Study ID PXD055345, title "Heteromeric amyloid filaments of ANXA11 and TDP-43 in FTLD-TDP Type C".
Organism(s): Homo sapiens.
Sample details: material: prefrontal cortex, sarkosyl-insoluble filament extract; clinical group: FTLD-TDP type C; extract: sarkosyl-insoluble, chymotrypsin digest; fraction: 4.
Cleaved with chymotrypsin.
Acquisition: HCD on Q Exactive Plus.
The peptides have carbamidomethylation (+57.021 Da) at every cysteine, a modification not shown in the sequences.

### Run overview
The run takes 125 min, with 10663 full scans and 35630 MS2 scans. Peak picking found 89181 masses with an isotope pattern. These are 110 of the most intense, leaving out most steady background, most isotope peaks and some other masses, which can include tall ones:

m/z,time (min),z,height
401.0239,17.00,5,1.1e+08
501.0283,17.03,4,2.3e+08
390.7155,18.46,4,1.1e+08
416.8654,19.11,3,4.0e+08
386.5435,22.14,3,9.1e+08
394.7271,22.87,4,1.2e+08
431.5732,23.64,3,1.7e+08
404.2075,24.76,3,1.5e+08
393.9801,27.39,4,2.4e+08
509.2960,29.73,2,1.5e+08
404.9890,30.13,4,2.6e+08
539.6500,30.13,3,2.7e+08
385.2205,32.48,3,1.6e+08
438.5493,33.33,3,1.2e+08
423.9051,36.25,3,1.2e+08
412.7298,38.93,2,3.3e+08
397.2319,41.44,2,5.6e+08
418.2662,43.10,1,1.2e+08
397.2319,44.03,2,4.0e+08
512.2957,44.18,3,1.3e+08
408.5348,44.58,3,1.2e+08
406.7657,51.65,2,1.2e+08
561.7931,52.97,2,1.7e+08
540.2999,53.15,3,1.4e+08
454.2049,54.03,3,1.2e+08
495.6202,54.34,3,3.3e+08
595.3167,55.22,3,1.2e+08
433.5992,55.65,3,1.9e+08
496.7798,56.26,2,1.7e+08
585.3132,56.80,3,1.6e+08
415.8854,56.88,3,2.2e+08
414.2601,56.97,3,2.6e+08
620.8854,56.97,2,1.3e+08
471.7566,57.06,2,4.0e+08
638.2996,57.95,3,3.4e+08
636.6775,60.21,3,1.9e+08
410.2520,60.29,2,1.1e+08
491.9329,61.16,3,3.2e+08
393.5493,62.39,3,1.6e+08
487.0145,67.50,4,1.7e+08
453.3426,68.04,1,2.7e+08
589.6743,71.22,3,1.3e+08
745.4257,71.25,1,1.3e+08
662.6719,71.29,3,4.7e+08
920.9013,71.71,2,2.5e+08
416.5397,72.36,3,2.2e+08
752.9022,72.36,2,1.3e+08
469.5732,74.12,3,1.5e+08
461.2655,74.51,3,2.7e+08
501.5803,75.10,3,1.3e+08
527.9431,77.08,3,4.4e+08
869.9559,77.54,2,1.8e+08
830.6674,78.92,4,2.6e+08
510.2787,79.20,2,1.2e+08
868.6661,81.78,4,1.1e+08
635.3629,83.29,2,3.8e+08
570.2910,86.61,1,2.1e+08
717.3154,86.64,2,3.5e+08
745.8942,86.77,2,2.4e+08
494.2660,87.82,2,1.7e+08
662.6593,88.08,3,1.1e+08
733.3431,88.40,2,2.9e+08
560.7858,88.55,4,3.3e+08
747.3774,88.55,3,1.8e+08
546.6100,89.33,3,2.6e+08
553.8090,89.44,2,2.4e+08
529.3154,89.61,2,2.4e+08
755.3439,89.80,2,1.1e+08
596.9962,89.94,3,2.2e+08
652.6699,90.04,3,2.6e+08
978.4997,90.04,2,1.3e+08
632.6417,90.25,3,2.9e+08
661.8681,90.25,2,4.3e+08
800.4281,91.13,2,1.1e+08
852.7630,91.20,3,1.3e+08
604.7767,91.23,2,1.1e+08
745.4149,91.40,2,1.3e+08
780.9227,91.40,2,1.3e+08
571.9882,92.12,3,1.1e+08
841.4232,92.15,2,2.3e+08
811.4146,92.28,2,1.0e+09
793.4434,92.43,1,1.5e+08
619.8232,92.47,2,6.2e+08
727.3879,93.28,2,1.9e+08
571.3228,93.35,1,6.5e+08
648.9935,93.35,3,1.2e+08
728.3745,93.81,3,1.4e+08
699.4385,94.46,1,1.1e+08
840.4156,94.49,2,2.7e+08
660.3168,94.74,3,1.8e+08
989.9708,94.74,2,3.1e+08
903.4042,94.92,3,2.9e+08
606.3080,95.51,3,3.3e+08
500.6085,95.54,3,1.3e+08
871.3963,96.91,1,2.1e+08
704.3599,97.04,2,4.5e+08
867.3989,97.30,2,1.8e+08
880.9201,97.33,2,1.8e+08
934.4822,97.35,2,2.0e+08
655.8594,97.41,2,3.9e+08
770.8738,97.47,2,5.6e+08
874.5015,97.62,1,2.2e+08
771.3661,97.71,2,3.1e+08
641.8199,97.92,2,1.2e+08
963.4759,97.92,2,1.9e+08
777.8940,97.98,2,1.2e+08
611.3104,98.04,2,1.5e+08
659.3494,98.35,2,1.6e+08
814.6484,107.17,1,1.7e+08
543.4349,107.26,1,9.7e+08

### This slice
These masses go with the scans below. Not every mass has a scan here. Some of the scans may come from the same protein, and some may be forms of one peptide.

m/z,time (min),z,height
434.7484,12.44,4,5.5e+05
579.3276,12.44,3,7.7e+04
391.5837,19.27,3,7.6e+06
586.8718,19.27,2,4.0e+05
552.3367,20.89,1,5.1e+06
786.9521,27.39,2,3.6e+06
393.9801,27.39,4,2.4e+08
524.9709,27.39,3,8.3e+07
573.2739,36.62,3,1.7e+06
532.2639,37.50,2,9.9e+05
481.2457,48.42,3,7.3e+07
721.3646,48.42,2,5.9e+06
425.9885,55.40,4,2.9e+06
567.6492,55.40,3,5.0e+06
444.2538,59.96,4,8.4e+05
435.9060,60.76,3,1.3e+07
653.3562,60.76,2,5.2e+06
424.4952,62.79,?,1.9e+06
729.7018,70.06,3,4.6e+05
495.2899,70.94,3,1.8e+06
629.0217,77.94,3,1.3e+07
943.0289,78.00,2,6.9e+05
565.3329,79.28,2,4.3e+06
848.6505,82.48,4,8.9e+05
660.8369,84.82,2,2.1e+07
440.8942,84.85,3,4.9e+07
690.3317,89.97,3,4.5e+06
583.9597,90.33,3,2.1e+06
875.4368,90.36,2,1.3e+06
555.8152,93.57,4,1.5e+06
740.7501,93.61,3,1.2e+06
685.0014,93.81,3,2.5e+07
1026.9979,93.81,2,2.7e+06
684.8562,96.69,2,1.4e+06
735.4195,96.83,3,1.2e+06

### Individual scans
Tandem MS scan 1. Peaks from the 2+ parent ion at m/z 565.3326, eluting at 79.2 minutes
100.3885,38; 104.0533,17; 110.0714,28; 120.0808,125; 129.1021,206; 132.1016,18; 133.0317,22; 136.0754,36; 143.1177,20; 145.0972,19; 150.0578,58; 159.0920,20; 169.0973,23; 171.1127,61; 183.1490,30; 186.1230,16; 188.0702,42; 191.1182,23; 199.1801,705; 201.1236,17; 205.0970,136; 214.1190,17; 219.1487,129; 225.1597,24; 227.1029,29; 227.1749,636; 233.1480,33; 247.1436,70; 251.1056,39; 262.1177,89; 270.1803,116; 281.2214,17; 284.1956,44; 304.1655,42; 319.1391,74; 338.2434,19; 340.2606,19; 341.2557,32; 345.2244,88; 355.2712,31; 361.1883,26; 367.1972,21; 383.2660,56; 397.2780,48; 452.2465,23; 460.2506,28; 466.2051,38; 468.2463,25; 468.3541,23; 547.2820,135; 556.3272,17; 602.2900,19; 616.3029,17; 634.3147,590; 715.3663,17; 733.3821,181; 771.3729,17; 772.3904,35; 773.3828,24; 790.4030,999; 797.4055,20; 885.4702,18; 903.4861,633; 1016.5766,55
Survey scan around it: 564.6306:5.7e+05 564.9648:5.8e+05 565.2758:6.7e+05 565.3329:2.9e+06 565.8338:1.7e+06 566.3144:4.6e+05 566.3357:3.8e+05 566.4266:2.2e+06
Likeliest peptide: LLIGVSSDRGL
Match probability: 99%
Assignments:
y1	132.1016
y3	345.2244
y4	460.2506
y5	547.2820
y6	634.3147
y7	733.3821
y7^2+	367.1972
y8	790.4030
y9	903.4861
y9^2+	452.2465
y10	1016.5766
b2	227.1749
b3	340.2606
b4	397.2780
y2-18	171.1127
y6-18	616.3029
y7-18	715.3663
y8-18	772.3904
y8-17	773.3828
y9-18	885.4702
a2	199.1801
p-18^2+	556.3272
int(IGV)	270.1803
int(LIG)	284.1956
int(LIGV)	383.2660

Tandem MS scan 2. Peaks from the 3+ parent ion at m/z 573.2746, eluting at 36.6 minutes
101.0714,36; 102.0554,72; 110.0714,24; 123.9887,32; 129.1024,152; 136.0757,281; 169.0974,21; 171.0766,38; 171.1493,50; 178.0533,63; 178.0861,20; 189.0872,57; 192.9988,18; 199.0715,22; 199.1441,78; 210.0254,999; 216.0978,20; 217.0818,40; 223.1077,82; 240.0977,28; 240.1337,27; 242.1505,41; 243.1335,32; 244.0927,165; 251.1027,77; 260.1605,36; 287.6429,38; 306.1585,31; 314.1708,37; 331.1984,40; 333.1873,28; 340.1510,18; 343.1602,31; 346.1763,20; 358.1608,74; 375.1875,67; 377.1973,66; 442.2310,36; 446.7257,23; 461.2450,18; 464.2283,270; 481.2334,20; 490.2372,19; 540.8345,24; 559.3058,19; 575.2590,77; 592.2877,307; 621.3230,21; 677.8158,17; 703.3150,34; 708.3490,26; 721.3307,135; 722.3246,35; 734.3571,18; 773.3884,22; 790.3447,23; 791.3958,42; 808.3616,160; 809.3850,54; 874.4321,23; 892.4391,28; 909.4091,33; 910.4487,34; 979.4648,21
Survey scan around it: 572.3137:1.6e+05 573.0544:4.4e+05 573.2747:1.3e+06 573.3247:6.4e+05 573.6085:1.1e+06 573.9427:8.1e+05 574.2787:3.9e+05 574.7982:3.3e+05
Likeliest peptide: YSLKESTTSEQSARM
Match probability: 99%
Assignments:
y2	306.1585
y3	377.1973
y4	464.2283
y5	592.2877
y6	721.3307
y7	808.3616
y8	909.4091
y12^2+	677.8158
y13^2+	734.3571
b2	251.1027
b5	621.3230
b6	708.3490
b8	910.4487
y5-17	575.2590
y5-18^2+	287.6429
y6-18	703.3150
y7-18	790.3447
b3-18	346.1763
b7-18	791.3958
b8-18	892.4391
b8-18^2+	446.7257
b9-18	979.4648
b9-18^2+	490.2372
a2	223.1077
int(ST-18)	171.0766
int(ST)	189.0872
int(ES-18)	199.0715
int(QS)	216.0978
int(ES)	217.0818
immonium Q	101.0714
immonium E	102.0554
immonium Y	136.0757

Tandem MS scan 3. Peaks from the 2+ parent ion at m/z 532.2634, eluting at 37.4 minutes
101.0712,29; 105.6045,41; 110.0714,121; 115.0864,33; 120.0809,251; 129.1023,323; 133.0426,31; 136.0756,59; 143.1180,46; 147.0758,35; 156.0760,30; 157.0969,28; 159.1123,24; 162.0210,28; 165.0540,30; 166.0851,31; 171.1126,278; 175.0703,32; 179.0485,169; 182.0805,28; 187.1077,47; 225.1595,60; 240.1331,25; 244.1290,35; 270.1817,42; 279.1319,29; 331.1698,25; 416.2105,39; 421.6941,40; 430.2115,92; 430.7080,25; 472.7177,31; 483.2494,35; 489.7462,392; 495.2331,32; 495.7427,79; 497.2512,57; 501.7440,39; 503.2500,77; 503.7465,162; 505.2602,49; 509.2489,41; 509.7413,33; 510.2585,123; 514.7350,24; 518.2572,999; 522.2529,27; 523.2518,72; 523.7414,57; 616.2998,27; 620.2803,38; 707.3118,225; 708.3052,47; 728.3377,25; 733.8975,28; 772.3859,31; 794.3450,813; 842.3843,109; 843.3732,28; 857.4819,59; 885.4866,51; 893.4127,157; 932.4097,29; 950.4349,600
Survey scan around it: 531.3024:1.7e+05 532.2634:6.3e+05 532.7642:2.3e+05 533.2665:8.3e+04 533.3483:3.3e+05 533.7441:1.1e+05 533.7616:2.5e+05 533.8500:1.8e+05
Likeliest peptide: IGVSSDRGLC
Match probability: 99%
Assignments:
y1	179.0485
y4	505.2602
y5	620.2803
y6	707.3118
y7	794.3450
y8	893.4127
y9	950.4349
b2	171.1126
b3	270.1817
b8	772.3859
b9	885.4866
a2	143.1180
a9	857.4819
p-18^2+	523.2518
int(GVS)	244.1290
immonium C(cam)	133.0426

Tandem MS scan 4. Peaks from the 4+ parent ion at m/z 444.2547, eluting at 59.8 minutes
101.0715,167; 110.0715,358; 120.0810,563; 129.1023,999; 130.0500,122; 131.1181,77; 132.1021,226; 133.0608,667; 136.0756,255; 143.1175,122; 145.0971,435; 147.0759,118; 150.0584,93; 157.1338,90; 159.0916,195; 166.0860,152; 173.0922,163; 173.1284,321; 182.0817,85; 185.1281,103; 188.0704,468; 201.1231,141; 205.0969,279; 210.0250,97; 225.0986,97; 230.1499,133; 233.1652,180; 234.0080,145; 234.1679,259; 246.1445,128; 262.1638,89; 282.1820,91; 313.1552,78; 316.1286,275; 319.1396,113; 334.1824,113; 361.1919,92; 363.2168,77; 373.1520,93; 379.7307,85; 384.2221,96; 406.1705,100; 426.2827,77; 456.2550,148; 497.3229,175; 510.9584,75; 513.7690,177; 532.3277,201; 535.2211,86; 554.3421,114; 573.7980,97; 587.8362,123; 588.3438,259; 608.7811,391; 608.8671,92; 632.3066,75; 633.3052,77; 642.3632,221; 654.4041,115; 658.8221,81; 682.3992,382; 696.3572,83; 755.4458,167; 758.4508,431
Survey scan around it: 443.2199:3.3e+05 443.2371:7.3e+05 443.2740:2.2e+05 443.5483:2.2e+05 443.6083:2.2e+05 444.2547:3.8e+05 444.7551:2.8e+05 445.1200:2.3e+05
Likeliest peptide: unidentified

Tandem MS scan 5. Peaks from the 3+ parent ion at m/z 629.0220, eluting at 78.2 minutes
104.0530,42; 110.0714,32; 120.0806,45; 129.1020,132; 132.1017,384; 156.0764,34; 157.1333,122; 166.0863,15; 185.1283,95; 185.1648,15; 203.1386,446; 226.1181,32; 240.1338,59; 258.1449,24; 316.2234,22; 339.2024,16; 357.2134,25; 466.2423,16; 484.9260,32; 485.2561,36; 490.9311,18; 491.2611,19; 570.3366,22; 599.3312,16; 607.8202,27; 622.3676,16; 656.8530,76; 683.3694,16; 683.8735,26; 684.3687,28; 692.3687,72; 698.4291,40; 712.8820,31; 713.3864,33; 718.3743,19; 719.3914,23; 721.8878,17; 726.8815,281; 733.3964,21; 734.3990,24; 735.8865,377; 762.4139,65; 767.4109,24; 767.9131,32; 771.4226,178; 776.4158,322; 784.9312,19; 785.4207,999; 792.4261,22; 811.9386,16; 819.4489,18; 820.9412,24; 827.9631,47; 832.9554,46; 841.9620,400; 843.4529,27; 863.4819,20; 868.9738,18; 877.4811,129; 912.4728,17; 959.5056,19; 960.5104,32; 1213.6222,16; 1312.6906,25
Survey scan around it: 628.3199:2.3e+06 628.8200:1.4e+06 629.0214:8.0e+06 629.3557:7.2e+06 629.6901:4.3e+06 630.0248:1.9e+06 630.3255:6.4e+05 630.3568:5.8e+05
Likeliest peptide: KEVGRKPPTFGDASVIAL
Match probability: 99%
Assignments:
y1	132.1017
y2	203.1386
y3	316.2234
b2	258.1449
b3	357.2134
b5	570.3366
b6	698.4291
b12	1312.6906
b12^2+	656.8530
b13^2+	692.3687
b14^2+	735.8865
b15^2+	785.4207
b16^2+	841.9620
b17^2+	877.4811
y2-18	185.1283
b2-18	240.1338
b3-18	339.2024
b13-18^2+	683.3694
b14-18^2+	726.8815
b15-18^2+	776.4158
b16-18^2+	832.9554
b17-17^2+	868.9738
immonium F	120.0806
b13-18^2+ isotope	683.8735

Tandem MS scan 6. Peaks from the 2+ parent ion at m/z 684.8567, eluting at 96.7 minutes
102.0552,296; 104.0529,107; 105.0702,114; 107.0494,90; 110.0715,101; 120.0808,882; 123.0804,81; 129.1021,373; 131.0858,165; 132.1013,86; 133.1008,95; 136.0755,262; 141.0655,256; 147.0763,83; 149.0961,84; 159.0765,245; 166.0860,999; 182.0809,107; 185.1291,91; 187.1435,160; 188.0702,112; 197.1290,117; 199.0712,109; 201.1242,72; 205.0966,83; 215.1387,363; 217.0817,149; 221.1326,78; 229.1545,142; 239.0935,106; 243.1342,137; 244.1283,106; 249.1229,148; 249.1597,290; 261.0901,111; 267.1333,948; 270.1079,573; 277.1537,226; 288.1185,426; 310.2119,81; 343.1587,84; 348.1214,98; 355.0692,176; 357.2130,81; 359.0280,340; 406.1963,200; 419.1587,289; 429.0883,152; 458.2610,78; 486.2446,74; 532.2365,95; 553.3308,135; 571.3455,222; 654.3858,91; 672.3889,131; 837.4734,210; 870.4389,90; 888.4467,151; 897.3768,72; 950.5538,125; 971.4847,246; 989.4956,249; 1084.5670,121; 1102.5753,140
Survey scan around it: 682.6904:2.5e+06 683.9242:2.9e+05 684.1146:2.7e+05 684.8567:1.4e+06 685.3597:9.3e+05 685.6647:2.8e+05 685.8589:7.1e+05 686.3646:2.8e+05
Likeliest peptide: ASEMIDKLTLTF
Match probability: 99%
Assignments:
y1	166.0860
y2	267.1333
y7	837.4734
y8	950.5538
b2	159.0765
b3	288.1185
b4	419.1587
b8	888.4467
b9	989.4956
b10	1102.5753
y2-18	249.1229
b2-18	141.0655
b3-18	270.1079
b8-18	870.4389
b9-18	971.4847
b9-18^2+	486.2446
b10-18	1084.5670
int(LT-28)	187.1435
int(LT-18)	197.1290
int(SE-18)	199.0712
int(LT)	215.1387
int(SE)	217.0817
int(DK)	244.1283
int(EM)	261.0901
int(SEM)	348.1214
int(IDK)	357.2130
int(DKLT)	458.2610
immonium E	102.0552
immonium M	104.0529
immonium F	120.0808

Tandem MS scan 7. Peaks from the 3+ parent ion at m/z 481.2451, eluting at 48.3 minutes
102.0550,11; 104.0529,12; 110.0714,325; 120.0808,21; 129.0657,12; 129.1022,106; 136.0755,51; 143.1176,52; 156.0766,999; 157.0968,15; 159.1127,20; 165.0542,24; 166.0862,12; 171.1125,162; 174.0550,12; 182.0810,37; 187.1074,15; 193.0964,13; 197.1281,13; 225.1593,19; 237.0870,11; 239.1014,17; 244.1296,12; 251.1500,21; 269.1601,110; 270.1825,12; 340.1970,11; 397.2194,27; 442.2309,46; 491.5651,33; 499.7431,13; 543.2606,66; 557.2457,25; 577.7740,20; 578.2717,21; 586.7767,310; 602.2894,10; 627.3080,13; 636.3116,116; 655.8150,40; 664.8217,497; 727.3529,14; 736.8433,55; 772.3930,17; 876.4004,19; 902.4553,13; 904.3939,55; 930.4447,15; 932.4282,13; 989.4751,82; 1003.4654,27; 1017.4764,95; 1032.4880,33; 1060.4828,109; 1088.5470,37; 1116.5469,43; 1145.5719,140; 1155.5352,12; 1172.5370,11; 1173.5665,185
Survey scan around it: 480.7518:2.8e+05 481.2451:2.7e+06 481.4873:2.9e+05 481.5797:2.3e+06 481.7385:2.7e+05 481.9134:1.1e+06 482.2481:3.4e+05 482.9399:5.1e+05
Relative to scan 3, the neutral mass is about 378.20 Da heavier. Recurring here: that scan's b2, b3 and b8. Shifted by that mass: that scan's y1 to 557.2457 (y5 here), y7 to 1172.5370 (y11 here).
Likeliest peptide: IGVSSDRGLCGAIH
Match probability: 99%
Assignments:
y1	156.0766
y2	269.1601
y3	340.1970
y4	397.2194
y5	557.2457
y7	727.3529
y8^2+	442.2309
y9^2+	499.7431
y10^2+	543.2606
y11	1172.5370
y11^2+	586.7767
y12^2+	636.3116
y13^2+	664.8217
b2	171.1125
b3	270.1825
b8	772.3930
b12	1173.5665
y2-18	251.1500
y11-18^2+	577.7740
y12-18^2+	627.3080
y13-18^2+	655.8150
a2	143.1176
a12	1145.5719
int(GA)	129.0657
int(GV-28)	129.1022
int(GV)	157.0968
int(VS-28)	159.1127
int(VS)	187.1074
int(GVS)	244.1296
immonium H	110.0714
y11-18^2+ isotope	578.2717

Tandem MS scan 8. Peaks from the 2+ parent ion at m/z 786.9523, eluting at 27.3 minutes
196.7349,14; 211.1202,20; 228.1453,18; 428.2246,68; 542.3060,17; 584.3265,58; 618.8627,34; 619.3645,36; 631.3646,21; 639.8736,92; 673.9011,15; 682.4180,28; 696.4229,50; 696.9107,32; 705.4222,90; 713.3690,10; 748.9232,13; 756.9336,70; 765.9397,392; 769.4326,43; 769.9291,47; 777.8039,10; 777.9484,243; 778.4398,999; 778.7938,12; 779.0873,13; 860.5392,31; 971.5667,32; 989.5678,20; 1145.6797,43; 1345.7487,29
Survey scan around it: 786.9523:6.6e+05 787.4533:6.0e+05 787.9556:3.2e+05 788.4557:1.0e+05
Likeliest peptide: ARAERELKPARIY
Match probability: 99%
Assignments:
y5	619.3645
y7	860.5392
y8	989.5678
y9	1145.6797
y11	1345.7487
b2	228.1453
b4	428.2246
b5	584.3265
b6	713.3690
b11^2+	639.8736
b12^2+	696.4229
y8-18	971.5667
b2-17	211.1202
b11-17^2+	631.3646
p-18^2+	777.9484
p-17^2+	778.4398

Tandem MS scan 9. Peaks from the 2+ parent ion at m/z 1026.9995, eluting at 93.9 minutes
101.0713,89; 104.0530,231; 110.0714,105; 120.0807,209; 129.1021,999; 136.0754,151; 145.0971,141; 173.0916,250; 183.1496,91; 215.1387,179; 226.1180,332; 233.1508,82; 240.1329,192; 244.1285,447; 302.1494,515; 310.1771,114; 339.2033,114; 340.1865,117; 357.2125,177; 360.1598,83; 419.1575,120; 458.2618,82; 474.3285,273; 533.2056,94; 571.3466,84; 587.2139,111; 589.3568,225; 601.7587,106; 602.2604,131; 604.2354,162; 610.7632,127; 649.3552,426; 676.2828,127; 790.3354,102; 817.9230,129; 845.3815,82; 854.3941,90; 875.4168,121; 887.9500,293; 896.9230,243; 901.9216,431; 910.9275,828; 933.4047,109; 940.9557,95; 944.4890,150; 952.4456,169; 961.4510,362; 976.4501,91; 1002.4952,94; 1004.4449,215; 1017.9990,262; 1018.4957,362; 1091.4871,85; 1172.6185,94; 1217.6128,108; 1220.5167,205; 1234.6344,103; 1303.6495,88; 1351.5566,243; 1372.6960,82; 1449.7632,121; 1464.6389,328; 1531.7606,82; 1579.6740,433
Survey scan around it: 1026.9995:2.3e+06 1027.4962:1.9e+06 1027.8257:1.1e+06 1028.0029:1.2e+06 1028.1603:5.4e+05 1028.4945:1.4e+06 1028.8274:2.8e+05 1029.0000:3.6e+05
Likeliest peptide: TAMDNASKNASEMIDKLTL
Match probability: 99%
Assignments:
y2	233.1508
y4	474.3285
y5	589.3568
y11	1234.6344
y13	1449.7632
y15^2+	817.9230
y17^2+	940.9557
b2	173.0916
b4	419.1575
b5	533.2056
b6	604.2354
b9	933.4047
b10	1004.4449
b11	1091.4871
b12	1220.5167
b12^2+	610.7632
b13	1351.5566
b13^2+	676.2828
b14	1464.6389
b15	1579.6740
b15^2+	790.3354
b16^2+	854.3941
b17^2+	910.9275
b18^2+	961.4510
y2-18	215.1387
y5-18	571.3466
y11-17	1217.6128
b6-17	587.2139
b12-18^2+	601.7587
b16-18^2+	845.3815
b17-18^2+	901.9216
b18-18^2+	952.4456
a2	145.0971
a10	976.4501
p-18^2+	1017.9990
p-17^2+	1018.4957
int(DK)	244.1285
int(IDK)	357.2125
int(MID)	360.1598
int(DKLT)	458.2618
immonium M	104.0530
b12-18^2+ isotope	602.2604

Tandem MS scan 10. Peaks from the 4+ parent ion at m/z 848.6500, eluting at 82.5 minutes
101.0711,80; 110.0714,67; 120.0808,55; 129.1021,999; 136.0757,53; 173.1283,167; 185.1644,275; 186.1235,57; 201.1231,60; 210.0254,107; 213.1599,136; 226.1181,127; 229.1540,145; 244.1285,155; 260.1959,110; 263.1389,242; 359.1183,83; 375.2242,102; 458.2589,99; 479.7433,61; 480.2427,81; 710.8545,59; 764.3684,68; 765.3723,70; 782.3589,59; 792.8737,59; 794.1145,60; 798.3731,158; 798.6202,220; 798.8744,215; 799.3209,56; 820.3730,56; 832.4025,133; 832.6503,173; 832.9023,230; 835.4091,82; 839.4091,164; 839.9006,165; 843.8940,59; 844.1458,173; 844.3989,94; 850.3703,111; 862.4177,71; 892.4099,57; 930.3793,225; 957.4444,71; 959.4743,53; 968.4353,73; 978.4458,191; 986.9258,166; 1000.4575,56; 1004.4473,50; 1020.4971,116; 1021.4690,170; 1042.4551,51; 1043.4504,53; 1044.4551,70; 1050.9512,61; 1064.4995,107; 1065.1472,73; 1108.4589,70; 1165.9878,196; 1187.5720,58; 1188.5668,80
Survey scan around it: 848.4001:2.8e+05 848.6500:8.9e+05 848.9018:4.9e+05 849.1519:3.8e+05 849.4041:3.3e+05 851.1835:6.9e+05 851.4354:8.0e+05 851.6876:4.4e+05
Likeliest peptide: SLKESTTSEQSARM[Oxidation]TAMDNASKNASEMIDKL selected as M+1
Match probability: 45%
Runners-up: SLKESTTSEQSARMTAM[Oxidation]DNASKNASEMIDKL selected as M+1, probability 40%
Assignments (first sequence):
y2	260.1959
y3	375.2242
y7	835.4091
y9	1020.4971
y13^2+	710.8545
y27^3+	978.4458
y28^3+	1021.4690
y29^4+	798.3731
b2	201.1231
b4	458.2589
b27^3+	968.4353
b29^3+	1044.4551
a2	173.1283
p-64^4+	832.4025
p-18^4+	843.8940
p-17^4+	844.1458
immonium Q	101.0711
y29^4+ isotope	798.6202
y29^4+ 2nd isotope	798.8744
p-64^4+ isotope	832.6503
p-64^4+ 2nd isotope	832.9023
p-17^4+ isotope	844.3989

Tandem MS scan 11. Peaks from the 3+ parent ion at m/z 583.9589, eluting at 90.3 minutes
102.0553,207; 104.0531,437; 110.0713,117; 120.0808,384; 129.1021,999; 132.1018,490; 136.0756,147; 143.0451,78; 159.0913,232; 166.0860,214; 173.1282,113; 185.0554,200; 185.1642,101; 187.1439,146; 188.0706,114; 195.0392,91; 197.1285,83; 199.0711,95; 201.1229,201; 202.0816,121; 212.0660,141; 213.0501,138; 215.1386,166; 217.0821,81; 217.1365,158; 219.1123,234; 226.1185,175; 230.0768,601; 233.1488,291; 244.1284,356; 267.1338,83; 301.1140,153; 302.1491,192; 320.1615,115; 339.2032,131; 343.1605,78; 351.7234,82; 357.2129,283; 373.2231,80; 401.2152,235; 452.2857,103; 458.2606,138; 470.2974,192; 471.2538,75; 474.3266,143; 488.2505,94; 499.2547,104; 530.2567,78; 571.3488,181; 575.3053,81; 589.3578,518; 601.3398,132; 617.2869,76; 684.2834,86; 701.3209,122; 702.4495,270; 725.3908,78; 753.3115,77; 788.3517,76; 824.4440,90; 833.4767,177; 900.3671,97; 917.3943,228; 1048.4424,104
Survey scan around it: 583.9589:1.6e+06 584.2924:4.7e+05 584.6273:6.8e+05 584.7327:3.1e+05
Against scan 9, this peptide measures about 303.13 Da lighter. Shared peaks include that scan's y2, y4 and y5. Moved by the same mass: that scan's b5 to 230.0768 (b2 here), b6 to 301.1140 (b3 here), b10 to 701.3209 (b7 here), b11 to 788.3517 (b8 here), b12 to 917.3943 (b9 here).
Likeliest peptide: DNASKNASEMIDKLTL
Match probability: 99%
Assignments:
y1	132.1018
y2	233.1488
y4	474.3266
y5	589.3578
y6^2+	351.7234
y7	833.4767
y13^2+	725.3908
b2	230.0768
b3	301.1140
b7	701.3209
b8	788.3517
b9	917.3943
b10	1048.4424
y2-18	215.1386
y5-18	571.3488
b2-18	212.0660
b2-17	213.0501
b9-17	900.3671
a2	202.0816
int(SE-18)	199.0711
int(SE)	217.0821
int(DK)	244.1284
int(IDK)	357.2129
int(NASK)	401.2152
int(DKLT)	458.2606
int(IDKL)	470.2974
int(MIDK)	488.2505
immonium E	102.0553
immonium M	104.0531

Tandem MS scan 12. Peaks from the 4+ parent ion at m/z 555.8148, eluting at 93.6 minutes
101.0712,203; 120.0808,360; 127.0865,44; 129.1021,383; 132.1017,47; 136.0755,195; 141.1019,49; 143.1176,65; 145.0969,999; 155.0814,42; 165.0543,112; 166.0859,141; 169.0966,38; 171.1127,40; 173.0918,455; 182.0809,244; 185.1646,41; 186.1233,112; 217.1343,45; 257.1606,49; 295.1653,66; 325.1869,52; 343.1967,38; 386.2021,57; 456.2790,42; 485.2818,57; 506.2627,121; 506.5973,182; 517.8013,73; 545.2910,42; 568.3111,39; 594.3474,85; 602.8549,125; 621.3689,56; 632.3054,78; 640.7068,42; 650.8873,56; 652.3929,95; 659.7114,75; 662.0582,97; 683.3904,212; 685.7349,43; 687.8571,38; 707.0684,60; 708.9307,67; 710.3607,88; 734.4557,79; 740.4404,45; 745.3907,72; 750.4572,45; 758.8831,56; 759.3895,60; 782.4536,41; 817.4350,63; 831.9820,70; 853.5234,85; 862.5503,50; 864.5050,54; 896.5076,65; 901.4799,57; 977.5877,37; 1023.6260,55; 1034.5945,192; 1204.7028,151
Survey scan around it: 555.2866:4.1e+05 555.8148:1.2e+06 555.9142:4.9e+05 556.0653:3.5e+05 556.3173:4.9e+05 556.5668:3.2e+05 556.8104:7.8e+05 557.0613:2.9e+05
Likeliest peptide: TAAGKEVM[Oxidation]LVGIGDKIRGILY
Match probability: 99%
Assignments:
y1	182.0809
y2	295.1653
y5	621.3689
y6	734.4557
y7	862.5503
y9	1034.5945
y9^2+	517.8013
y11	1204.7028
y11^2+	602.8549
y12^2+	652.3929
y13^2+	708.9307
y14^2+	782.4536
y15^2+	831.9820
y16^2+	896.5076
y17^3+	640.7068
y18^3+	659.7114
y19^3+	683.3904
y20^3+	707.0684
b2	173.0918
y11-17^2+	594.3474
y16-64^2+	864.5050
b2-18	155.0814
a2	145.0969
int(GI-28)	143.1176
int(GI)	171.1127
int(GK)	186.1233
int(AGK)	257.1606
int(AGKE)	386.2021
immonium Y	136.0755

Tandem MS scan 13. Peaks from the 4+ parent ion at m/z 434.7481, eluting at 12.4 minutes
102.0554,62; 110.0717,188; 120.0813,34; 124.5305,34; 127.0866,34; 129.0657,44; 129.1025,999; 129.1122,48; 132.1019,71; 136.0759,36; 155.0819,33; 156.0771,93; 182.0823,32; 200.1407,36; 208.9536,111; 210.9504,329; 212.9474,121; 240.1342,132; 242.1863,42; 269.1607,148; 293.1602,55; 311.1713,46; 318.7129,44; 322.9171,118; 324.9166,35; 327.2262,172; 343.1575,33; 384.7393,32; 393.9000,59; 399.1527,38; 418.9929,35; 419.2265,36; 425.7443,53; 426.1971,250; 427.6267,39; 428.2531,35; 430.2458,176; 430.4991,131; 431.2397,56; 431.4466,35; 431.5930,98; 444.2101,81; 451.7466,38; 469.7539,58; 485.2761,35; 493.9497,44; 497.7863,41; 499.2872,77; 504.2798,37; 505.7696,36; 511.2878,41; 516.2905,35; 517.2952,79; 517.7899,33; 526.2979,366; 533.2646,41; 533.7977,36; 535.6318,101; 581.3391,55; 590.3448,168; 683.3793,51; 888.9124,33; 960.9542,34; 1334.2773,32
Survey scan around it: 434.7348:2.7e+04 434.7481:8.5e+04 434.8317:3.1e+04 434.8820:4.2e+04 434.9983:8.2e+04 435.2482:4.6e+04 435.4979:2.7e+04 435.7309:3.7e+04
Likeliest peptide: EKADIKGPEDKKKHL
Match probability: 98%
Assignments:
y1	132.1019
y2	269.1607
y5^2+	327.2262
y6^2+	384.7393
y8^2+	497.7863
y9^2+	526.2979
y10^2+	590.3448
y10^3+	393.9000
y11^3+	431.5930
b4	444.2101
b14^3+	535.6318
y5-17^2+	318.7129
y9-18^2+	517.2952
y9-17^2+	517.7899
y10-18^2+	581.3391
b2-18	240.1342
b3-18	311.1713
b4-18	426.1971
b10-18^2+	533.2646
a1	102.0554
p-18^4+	430.2458
int(GP-28)	127.0866
int(GP)	155.0819
int(KA)	200.1407
int(IK)	242.1863
int(GPED)	399.1527
int(KADI)	428.2531
immonium H	110.0717
p-18^4+ isotope	430.4991

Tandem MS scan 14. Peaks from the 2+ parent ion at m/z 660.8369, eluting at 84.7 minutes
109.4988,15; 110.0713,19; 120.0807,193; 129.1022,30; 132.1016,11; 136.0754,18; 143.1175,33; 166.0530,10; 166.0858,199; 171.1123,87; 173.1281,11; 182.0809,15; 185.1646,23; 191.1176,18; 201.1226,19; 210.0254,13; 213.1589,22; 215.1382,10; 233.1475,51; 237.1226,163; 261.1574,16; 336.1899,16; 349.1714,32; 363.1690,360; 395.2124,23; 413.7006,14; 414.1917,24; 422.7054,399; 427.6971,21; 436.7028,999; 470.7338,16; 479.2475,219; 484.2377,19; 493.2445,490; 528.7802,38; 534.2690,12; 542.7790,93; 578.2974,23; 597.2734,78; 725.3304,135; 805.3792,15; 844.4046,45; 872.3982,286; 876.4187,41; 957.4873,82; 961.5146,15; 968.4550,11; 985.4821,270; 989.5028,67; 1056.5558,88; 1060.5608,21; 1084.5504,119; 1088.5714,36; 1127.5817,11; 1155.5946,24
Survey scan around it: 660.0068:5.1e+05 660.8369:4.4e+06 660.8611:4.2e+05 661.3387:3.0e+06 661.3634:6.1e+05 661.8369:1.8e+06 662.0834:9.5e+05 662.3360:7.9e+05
Likeliest peptide: RTHSDQFLVAF
Match probability: 99%
Assignments:
y1	166.0858
y2	237.1226
y3	336.1899
b3	395.2124
b5	597.2734
b6	725.3304
b6^2+	363.1690
b7	872.3982
b7^2+	436.7028
b8	985.4821
b8^2+	493.2445
b9	1084.5504
b9^2+	542.7790
b10	1155.5946
b10^2+	578.2974
b7-18^2+	427.6971
b8-17	968.4550
b8-18^2+	484.2377
b9-17^2+	534.2690
a7	844.4046
a8	957.4873
a9	1056.5558
int(VA-28)	143.1175
int(VA)	171.1123
int(LV-28)	185.1646
int(LV)	213.1589
int(FL)	261.1574
immonium H	110.0713
immonium F	120.0807

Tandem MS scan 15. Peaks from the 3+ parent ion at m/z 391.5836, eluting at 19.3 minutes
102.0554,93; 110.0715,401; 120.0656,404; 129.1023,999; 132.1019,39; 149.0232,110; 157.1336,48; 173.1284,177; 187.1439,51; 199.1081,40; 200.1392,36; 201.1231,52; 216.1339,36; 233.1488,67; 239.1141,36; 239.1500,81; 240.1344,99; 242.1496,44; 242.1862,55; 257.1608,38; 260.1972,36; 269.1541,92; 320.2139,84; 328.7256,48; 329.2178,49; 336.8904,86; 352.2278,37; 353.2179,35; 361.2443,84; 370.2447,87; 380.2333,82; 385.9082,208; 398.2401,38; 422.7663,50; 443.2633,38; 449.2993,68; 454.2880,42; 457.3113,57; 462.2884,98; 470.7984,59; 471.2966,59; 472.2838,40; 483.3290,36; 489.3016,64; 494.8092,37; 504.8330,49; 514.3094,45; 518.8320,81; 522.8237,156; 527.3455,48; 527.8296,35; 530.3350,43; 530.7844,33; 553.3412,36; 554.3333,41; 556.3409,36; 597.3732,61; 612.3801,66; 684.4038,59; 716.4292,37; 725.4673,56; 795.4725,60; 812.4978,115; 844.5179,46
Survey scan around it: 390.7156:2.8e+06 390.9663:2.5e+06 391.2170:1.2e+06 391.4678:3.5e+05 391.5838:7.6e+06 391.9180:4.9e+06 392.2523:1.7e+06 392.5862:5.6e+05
Likeliest peptide: KSIKNIQKIT
Match probability: 99%
Assignments:
y1	120.0656
y2	233.1488
y3	361.2443
y4	489.3016
y6	716.4292
y7	844.5179
y7^2+	422.7663
y9^2+	522.8237
b2	216.1339
b3	329.2178
b4	457.3113
b7	812.4978
b8^2+	470.7984
b9^2+	527.3455
y1-18	102.0554
y4-18	471.2966
y9-17^2+	514.3094
b2-17	199.1081
b5-18	553.3412
b5-17	554.3333
b7-17	795.4725
b7-17^2+	398.2401
b8-17^2+	462.2884
b9-17^2+	518.8320
p-17^3+	385.9082
int(IQK)	370.2447
int(SIKN)	443.2633
int(IQKI)	483.3290

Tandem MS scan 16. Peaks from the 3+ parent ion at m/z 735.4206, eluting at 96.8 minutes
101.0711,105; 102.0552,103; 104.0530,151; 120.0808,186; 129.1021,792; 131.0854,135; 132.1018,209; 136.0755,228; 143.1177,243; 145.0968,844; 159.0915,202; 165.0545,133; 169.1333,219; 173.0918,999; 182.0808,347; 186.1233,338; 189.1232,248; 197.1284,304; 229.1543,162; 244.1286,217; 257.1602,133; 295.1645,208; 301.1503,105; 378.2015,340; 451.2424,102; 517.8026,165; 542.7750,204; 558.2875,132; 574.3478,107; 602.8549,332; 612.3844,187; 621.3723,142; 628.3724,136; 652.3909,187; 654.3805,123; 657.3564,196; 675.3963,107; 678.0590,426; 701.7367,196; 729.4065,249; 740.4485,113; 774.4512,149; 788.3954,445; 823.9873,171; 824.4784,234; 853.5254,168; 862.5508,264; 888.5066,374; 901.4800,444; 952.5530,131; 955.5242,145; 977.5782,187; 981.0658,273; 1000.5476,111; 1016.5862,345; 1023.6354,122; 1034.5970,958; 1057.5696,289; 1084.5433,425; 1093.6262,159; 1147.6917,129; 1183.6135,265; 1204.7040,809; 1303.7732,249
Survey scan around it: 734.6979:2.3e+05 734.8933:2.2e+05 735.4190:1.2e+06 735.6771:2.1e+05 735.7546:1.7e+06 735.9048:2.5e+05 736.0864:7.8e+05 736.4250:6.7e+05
Relative to scan 12, the neutral mass is about 15.99 Da lighter. Recurring here: scan 12's y2, y5, y7, y9, y9^2+, y11, y11^2+ and y12^2+. Shifted by that mass, divided by the ion's charge: scan 12's y14^2+ to 774.4512, y15^2+ to 823.9873, y16^2+ to 888.5066, y18^3+ to 654.3805, y19^3+ to 678.0590.
Likeliest peptide: TAAGKEVMLVGIGDKIRGILY
Match probability: 99%
Assignments:
y1	182.0808
y2	295.1645
y5	621.3723
y7	862.5508
y8	977.5782
y9	1034.5970
y9^2+	517.8026
y10	1147.6917
y10^2+	574.3478
y11	1204.7040
y11^2+	602.8549
y12	1303.7732
y12^2+	652.3909
y14^2+	774.4512
y15^2+	823.9873
y16^2+	888.5066
y17^2+	952.5530
y18^2+	981.0658
y18^3+	654.3805
y19^2+	1016.5862
y19^3+	678.0590
y20^3+	701.7367
b2	173.0918
b3	244.1286
b4	301.1503
b6	558.2875
b7	657.3564
b8	788.3954
b9	901.4800
b9^2+	451.2424
b10	1000.5476
b11	1057.5696
a2	145.0968
int(GK)	186.1233
int(AGK)	257.1602
immonium E	102.0552
immonium M	104.0530
immonium Y	136.0755

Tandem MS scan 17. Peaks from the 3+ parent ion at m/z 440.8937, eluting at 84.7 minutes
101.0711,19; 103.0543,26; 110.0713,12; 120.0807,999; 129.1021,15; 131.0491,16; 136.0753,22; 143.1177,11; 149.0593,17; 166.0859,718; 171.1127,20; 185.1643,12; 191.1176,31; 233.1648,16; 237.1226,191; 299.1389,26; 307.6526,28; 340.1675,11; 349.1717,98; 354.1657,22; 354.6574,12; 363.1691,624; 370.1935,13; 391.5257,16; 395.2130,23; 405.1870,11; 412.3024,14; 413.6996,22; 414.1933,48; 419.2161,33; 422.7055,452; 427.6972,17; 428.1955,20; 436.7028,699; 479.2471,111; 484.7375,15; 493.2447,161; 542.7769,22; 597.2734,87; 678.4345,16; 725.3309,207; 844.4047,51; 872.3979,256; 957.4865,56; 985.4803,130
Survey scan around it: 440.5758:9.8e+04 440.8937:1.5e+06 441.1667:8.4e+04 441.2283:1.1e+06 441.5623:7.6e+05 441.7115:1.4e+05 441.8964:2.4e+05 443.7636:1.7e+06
The same neutral mass as scan 14, in a different charge state and at about the same time. The peaks in common include scan 14's b6^2+, b7, b7^2+, b8, b8^2+, b9^2+, y1 and y2.
Likeliest peptide: RTHSDQFLVAF
Match probability: 99%
Assignments:
y1	166.0859
y2	237.1226
b3	395.2130
b5	597.2734
b5^2+	299.1389
b6	725.3309
b6^2+	363.1691
b7	872.3979
b7^2+	436.7028
b8	985.4803
b8^2+	493.2447
b9^2+	542.7769
b6-18^2+	354.1657
b6-17^2+	354.6574
b7-18^2+	427.6972
a7	844.4047
a8	957.4865
int(VA-28)	143.1177
int(VA)	171.1127
immonium Q	101.0711
immonium H	110.0713
immonium F	120.0807

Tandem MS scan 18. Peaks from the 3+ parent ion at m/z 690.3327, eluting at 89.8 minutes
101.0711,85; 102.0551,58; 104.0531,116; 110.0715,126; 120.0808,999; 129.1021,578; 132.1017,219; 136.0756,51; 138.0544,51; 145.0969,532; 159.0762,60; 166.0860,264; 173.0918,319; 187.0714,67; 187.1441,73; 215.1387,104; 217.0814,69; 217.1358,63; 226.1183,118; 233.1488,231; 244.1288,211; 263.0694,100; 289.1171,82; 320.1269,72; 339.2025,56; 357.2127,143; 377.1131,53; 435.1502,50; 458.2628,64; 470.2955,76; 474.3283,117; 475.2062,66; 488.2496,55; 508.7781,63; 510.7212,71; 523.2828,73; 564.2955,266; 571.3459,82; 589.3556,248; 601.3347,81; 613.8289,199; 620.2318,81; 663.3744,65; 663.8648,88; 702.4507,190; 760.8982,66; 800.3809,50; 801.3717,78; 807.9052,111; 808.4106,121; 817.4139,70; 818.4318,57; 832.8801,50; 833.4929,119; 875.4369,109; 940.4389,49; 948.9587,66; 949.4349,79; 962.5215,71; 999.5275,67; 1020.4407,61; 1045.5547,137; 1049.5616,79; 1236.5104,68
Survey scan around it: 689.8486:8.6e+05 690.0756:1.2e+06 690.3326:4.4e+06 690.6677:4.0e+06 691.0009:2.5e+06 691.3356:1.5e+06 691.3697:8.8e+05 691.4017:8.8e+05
Relative to scan 9, the neutral mass is about 15.99 Da heavier. Recurring here: that scan's b2, y2, y4 and y5. Moved by the same mass, divided by the ion's charge: scan 9's b4 to 435.1502, b6 to 620.2318, b10 to 1020.4407, b12 to 1236.5104, y17^2+ to 948.9587.
Likeliest peptide: TAM[Oxidation]DNASKNASEMIDKLTL
Match probability: 99%
Assignments:
y1	132.1017
y2	233.1488
y4	474.3283
y5	589.3556
y8	962.5215
y9	1049.5616
y14^2+	760.8982
y16^2+	875.4369
y17^2+	948.9587
b2	173.0918
b3	320.1269
b4	435.1502
b6	620.2318
b9^2+	475.2062
b10	1020.4407
b10^2+	510.7212
b12	1236.5104
y2-18	215.1387
y5-18	571.3459
y17-17^2+	940.4389
a2	145.0969
int(IDK)	357.2127
int(M[Oxidation]DN)	377.1131
int(DKLT)	458.2628
int(IDKL)	470.2955
int(MIDK)	488.2496
immonium E	102.0551
immonium M	104.0531

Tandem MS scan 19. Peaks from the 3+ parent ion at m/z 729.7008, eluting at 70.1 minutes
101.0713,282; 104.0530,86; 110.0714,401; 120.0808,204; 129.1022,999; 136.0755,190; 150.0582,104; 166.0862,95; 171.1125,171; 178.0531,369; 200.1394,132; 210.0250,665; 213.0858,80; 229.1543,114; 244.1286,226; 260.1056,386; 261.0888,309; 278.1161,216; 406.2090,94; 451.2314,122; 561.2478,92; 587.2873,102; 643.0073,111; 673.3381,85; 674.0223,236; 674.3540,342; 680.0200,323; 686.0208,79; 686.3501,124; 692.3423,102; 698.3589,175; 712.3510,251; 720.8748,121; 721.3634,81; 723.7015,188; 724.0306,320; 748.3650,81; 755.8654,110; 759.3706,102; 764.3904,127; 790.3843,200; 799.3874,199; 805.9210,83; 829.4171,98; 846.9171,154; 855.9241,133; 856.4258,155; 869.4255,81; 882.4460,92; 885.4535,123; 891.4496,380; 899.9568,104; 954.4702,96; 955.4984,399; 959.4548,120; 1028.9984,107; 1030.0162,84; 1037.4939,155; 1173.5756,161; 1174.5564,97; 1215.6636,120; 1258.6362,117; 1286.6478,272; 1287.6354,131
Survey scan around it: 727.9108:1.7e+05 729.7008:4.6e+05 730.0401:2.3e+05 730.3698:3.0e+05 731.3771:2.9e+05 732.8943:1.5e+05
Relative to scan 7, the neutral mass is about 745.37 Da heavier. Recurring here: scan 7's b2 and b12. Shifted by that mass, divided by the ion's charge: that scan's y11^2+ to 959.4548 (y18^2+ here), y13^2+ to 1037.4939 (y20^2+ here).
Likeliest peptide: IGVSSDRGLCGAIHSSIAKQM
Match probability: 99%
Assignments:
y1	150.0582
y2	278.1161
y3	406.2090
y7	764.3904
y8^2+	451.2314
y18^2+	959.4548
y20^2+	1037.4939
b2	171.1125
b12	1173.5756
b12^2+	587.2873
b13	1286.6478
b14^2+	712.3510
b15^2+	755.8654
b16^2+	799.3874
b17^2+	855.9241
b18^2+	891.4496
b19^2+	955.4984
y2-18	260.1056
y2-17	261.0888
y15-18^2+	805.9210
y20-17^2+	1028.9984
b16-18^2+	790.3843
b17-18^2+	846.9171
b18-18^2+	882.4460
p-18^3+	723.7015
p-17^3+	724.0306
int(AK)	200.1394
int(GVS)	244.1286
immonium Q	101.0713
immonium M	104.0530
immonium H	110.0714
b17^2+ isotope	856.4258

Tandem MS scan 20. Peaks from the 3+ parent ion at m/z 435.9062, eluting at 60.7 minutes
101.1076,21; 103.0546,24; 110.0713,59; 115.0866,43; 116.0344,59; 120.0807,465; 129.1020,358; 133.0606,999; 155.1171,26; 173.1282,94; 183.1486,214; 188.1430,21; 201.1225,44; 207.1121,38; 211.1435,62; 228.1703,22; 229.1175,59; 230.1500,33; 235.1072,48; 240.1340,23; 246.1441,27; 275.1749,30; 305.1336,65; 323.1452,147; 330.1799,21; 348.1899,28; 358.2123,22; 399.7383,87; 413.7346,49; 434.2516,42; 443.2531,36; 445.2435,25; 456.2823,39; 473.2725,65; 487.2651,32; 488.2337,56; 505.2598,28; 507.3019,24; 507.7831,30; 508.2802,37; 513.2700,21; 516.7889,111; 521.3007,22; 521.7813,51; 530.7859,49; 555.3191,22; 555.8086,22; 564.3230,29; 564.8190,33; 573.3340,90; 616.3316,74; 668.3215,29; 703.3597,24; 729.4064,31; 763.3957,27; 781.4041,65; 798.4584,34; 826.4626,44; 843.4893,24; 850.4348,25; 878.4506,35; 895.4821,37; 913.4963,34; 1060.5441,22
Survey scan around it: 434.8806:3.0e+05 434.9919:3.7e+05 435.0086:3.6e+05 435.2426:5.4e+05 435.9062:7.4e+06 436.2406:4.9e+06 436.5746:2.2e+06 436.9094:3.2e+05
Likeliest peptide: KTEEKPIFSLN
Match probability: 99%
Assignments:
y1	133.0606
y2	246.1441
b2	230.1500
b4	488.2337
b5	616.3316
b7	826.4626
b7^2+	413.7346
b8^2+	487.2651
b9^2+	530.7859
y1-17	116.0344
y2-17	229.1175
b6-18^2+	348.1899
b9-18^2+	521.7813
a1	101.1076
int(SL-28)	173.1282
int(PI-28)	183.1486
int(SL)	201.1225
int(FS-28)	207.1121
int(PI)	211.1435
int(FS)	235.1072
int(PIF)	358.2123
int(PIFS)	445.2435
immonium F	120.0807

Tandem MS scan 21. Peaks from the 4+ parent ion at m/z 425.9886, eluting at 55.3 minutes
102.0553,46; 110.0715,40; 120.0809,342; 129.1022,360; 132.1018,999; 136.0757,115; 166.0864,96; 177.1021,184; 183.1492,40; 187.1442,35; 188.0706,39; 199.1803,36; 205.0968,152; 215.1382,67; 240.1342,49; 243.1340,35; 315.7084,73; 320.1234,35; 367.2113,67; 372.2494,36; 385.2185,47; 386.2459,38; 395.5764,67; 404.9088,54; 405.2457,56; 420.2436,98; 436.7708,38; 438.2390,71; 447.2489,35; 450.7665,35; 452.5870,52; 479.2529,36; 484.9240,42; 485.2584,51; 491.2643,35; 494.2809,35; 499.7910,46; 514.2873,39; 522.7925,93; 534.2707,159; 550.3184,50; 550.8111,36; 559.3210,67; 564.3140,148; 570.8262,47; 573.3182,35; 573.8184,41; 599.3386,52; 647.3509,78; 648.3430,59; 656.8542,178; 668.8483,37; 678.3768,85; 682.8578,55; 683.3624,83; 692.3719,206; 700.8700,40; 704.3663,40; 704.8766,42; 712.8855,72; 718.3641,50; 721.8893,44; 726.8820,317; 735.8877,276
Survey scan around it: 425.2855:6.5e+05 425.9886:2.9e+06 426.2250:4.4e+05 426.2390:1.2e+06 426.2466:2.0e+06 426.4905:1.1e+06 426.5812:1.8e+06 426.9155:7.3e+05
Relative to scan 5, this peptide measures about 184.12 Da lighter. The peaks in common include that scan's b12^2+, b13^2+, b14^2+ and y1.
Likeliest peptide: KEVGRKPPTFGDASVI
Match probability: 90%
Assignments:
y1	132.1018
b10^2+	570.8262
b11^2+	599.3386
b12^2+	656.8542
b12^3+	438.2390
b13^2+	692.3719
b14^2+	735.8877
b2-18	240.1342
b12-17^2+	648.3430
b13-18^2+	683.3624
b14-18^2+	726.8820
int(FG-28)	177.1021
int(FG)	205.0968
int(FGD)	320.1234
immonium E	102.0553
immonium F	120.0809

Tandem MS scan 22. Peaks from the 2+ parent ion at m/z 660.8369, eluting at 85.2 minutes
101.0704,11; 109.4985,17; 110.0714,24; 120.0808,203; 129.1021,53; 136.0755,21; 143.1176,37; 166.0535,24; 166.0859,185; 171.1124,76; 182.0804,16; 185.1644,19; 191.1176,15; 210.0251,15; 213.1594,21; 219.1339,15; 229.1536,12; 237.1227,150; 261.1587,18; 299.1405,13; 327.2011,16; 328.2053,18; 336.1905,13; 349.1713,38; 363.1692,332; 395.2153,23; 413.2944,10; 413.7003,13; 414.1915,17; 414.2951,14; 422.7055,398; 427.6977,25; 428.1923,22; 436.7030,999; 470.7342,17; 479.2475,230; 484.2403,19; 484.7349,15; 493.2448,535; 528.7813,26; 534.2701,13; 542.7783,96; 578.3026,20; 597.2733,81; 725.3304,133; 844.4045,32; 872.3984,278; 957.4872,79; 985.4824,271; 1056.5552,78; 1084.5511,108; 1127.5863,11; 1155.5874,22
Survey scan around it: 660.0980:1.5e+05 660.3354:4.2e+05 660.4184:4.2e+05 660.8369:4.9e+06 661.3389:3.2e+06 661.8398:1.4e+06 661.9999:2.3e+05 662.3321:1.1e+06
The same precursor as scan 14. Recurring here: scan 14's b8^2+, b9, b9^2+, b10, b10^2+, y1, y2 and y3.
Likeliest peptide: RTHSDQFLVAF
Match probability: 99%
Assignments:
y1	166.0859
y2	237.1227
y3	336.1905
b3	395.2153
b5	597.2733
b5^2+	299.1405
b6	725.3304
b6^2+	363.1692
b7	872.3984
b7^2+	436.7030
b8	985.4824
b8^2+	493.2448
b9	1084.5511
b9^2+	542.7783
b10	1155.5874
b10^2+	578.3026
b7-18^2+	427.6977
b7-17^2+	428.1923
b8-18^2+	484.2403
b8-17^2+	484.7349
b9-17^2+	534.2701
a7	844.4045
a8	957.4872
a9	1056.5552
a10	1127.5863
int(VA-28)	143.1176
int(VA)	171.1124
int(LV-28)	185.1644
int(LV)	213.1594
int(FL)	261.1587
immonium Q	101.0704
immonium H	110.0714
immonium F	120.0808

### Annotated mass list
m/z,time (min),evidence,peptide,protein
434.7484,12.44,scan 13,EKADIKGPEDKKKHL,ATP5F1C
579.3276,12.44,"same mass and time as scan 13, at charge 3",EKADIKGPEDKKKHL,ATP5F1C
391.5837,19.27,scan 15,KSIKNIQKIT,ATP5F1C
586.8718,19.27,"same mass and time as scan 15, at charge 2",KSIKNIQKIT,ATP5F1C
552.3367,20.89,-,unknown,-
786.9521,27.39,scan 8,ARAERELKPARIY,ATP5F1C
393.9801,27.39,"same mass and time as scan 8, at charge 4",ARAERELKPARIY,ATP5F1C
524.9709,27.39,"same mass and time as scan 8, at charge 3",ARAERELKPARIY,ATP5F1C
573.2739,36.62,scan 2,YSLKESTTSEQSARM,ATP5F1C
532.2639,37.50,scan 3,IGVSSDRGLC,ATP5F1C
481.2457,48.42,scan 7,IGVSSDRGLCGAIH,ATP5F1C
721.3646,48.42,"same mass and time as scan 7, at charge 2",IGVSSDRGLCGAIH,ATP5F1C
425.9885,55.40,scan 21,KEVGRKPPTFGDASVI,ATP5F1C
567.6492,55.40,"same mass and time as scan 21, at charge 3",KEVGRKPPTFGDASVI,ATP5F1C
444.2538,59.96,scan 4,unknown,-
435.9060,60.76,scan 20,KTEEKPIFSLN,ATP5F1C
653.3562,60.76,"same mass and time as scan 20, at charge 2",KTEEKPIFSLN,ATP5F1C
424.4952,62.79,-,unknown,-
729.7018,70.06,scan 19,IGVSSDRGLCGAIHSSIAKQM,ATP5F1C
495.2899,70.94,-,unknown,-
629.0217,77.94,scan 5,KEVGRKPPTFGDASVIAL,ATP5F1C
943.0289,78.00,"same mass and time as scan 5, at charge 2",KEVGRKPPTFGDASVIAL,ATP5F1C
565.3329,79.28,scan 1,LLIGVSSDRGL,ATP5F1C
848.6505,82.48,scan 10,SLKESTTSEQSARM[Oxidation]TAMDNASKNASEMIDKL selected as M+1 (only a guess),"ATP5F1C, if the peptide is right"
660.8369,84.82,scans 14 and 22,RTHSDQFLVAF,ATP5F1C
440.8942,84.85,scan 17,RTHSDQFLVAF,ATP5F1C
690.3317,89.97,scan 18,TAM[Oxidation]DNASKNASEMIDKLTL,ATP5F1C
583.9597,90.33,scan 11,DNASKNASEMIDKLTL,ATP5F1C
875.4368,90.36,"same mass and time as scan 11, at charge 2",DNASKNASEMIDKLTL,ATP5F1C
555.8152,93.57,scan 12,TAAGKEVM[Oxidation]LVGIGDKIRGILY,ATP5F1C
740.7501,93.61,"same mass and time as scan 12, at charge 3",TAAGKEVM[Oxidation]LVGIGDKIRGILY,ATP5F1C
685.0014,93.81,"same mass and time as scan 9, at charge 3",TAMDNASKNASEMIDKLTL,ATP5F1C
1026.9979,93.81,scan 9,TAMDNASKNASEMIDKLTL,ATP5F1C
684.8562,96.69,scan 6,ASEMIDKLTLTF,ATP5F1C
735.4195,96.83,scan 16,TAAGKEVMLVGIGDKIRGILY,ATP5F1C

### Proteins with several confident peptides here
- Scans 1, 2, 3, 5, 6, 7, 8, 9, 11, 12, 13, 14, 15, 16, 17, 18, 19, 20, 21 and 22: 16 peptides of ATP synthase F(1) complex subunit gamma, mitochondrial (ATP5F1C, P36542). These scans cover residues 36-45, 57-69, 78-114, 122-171, 197-207 and 240-275 of its 298 residues. Scan 10 may belong here too.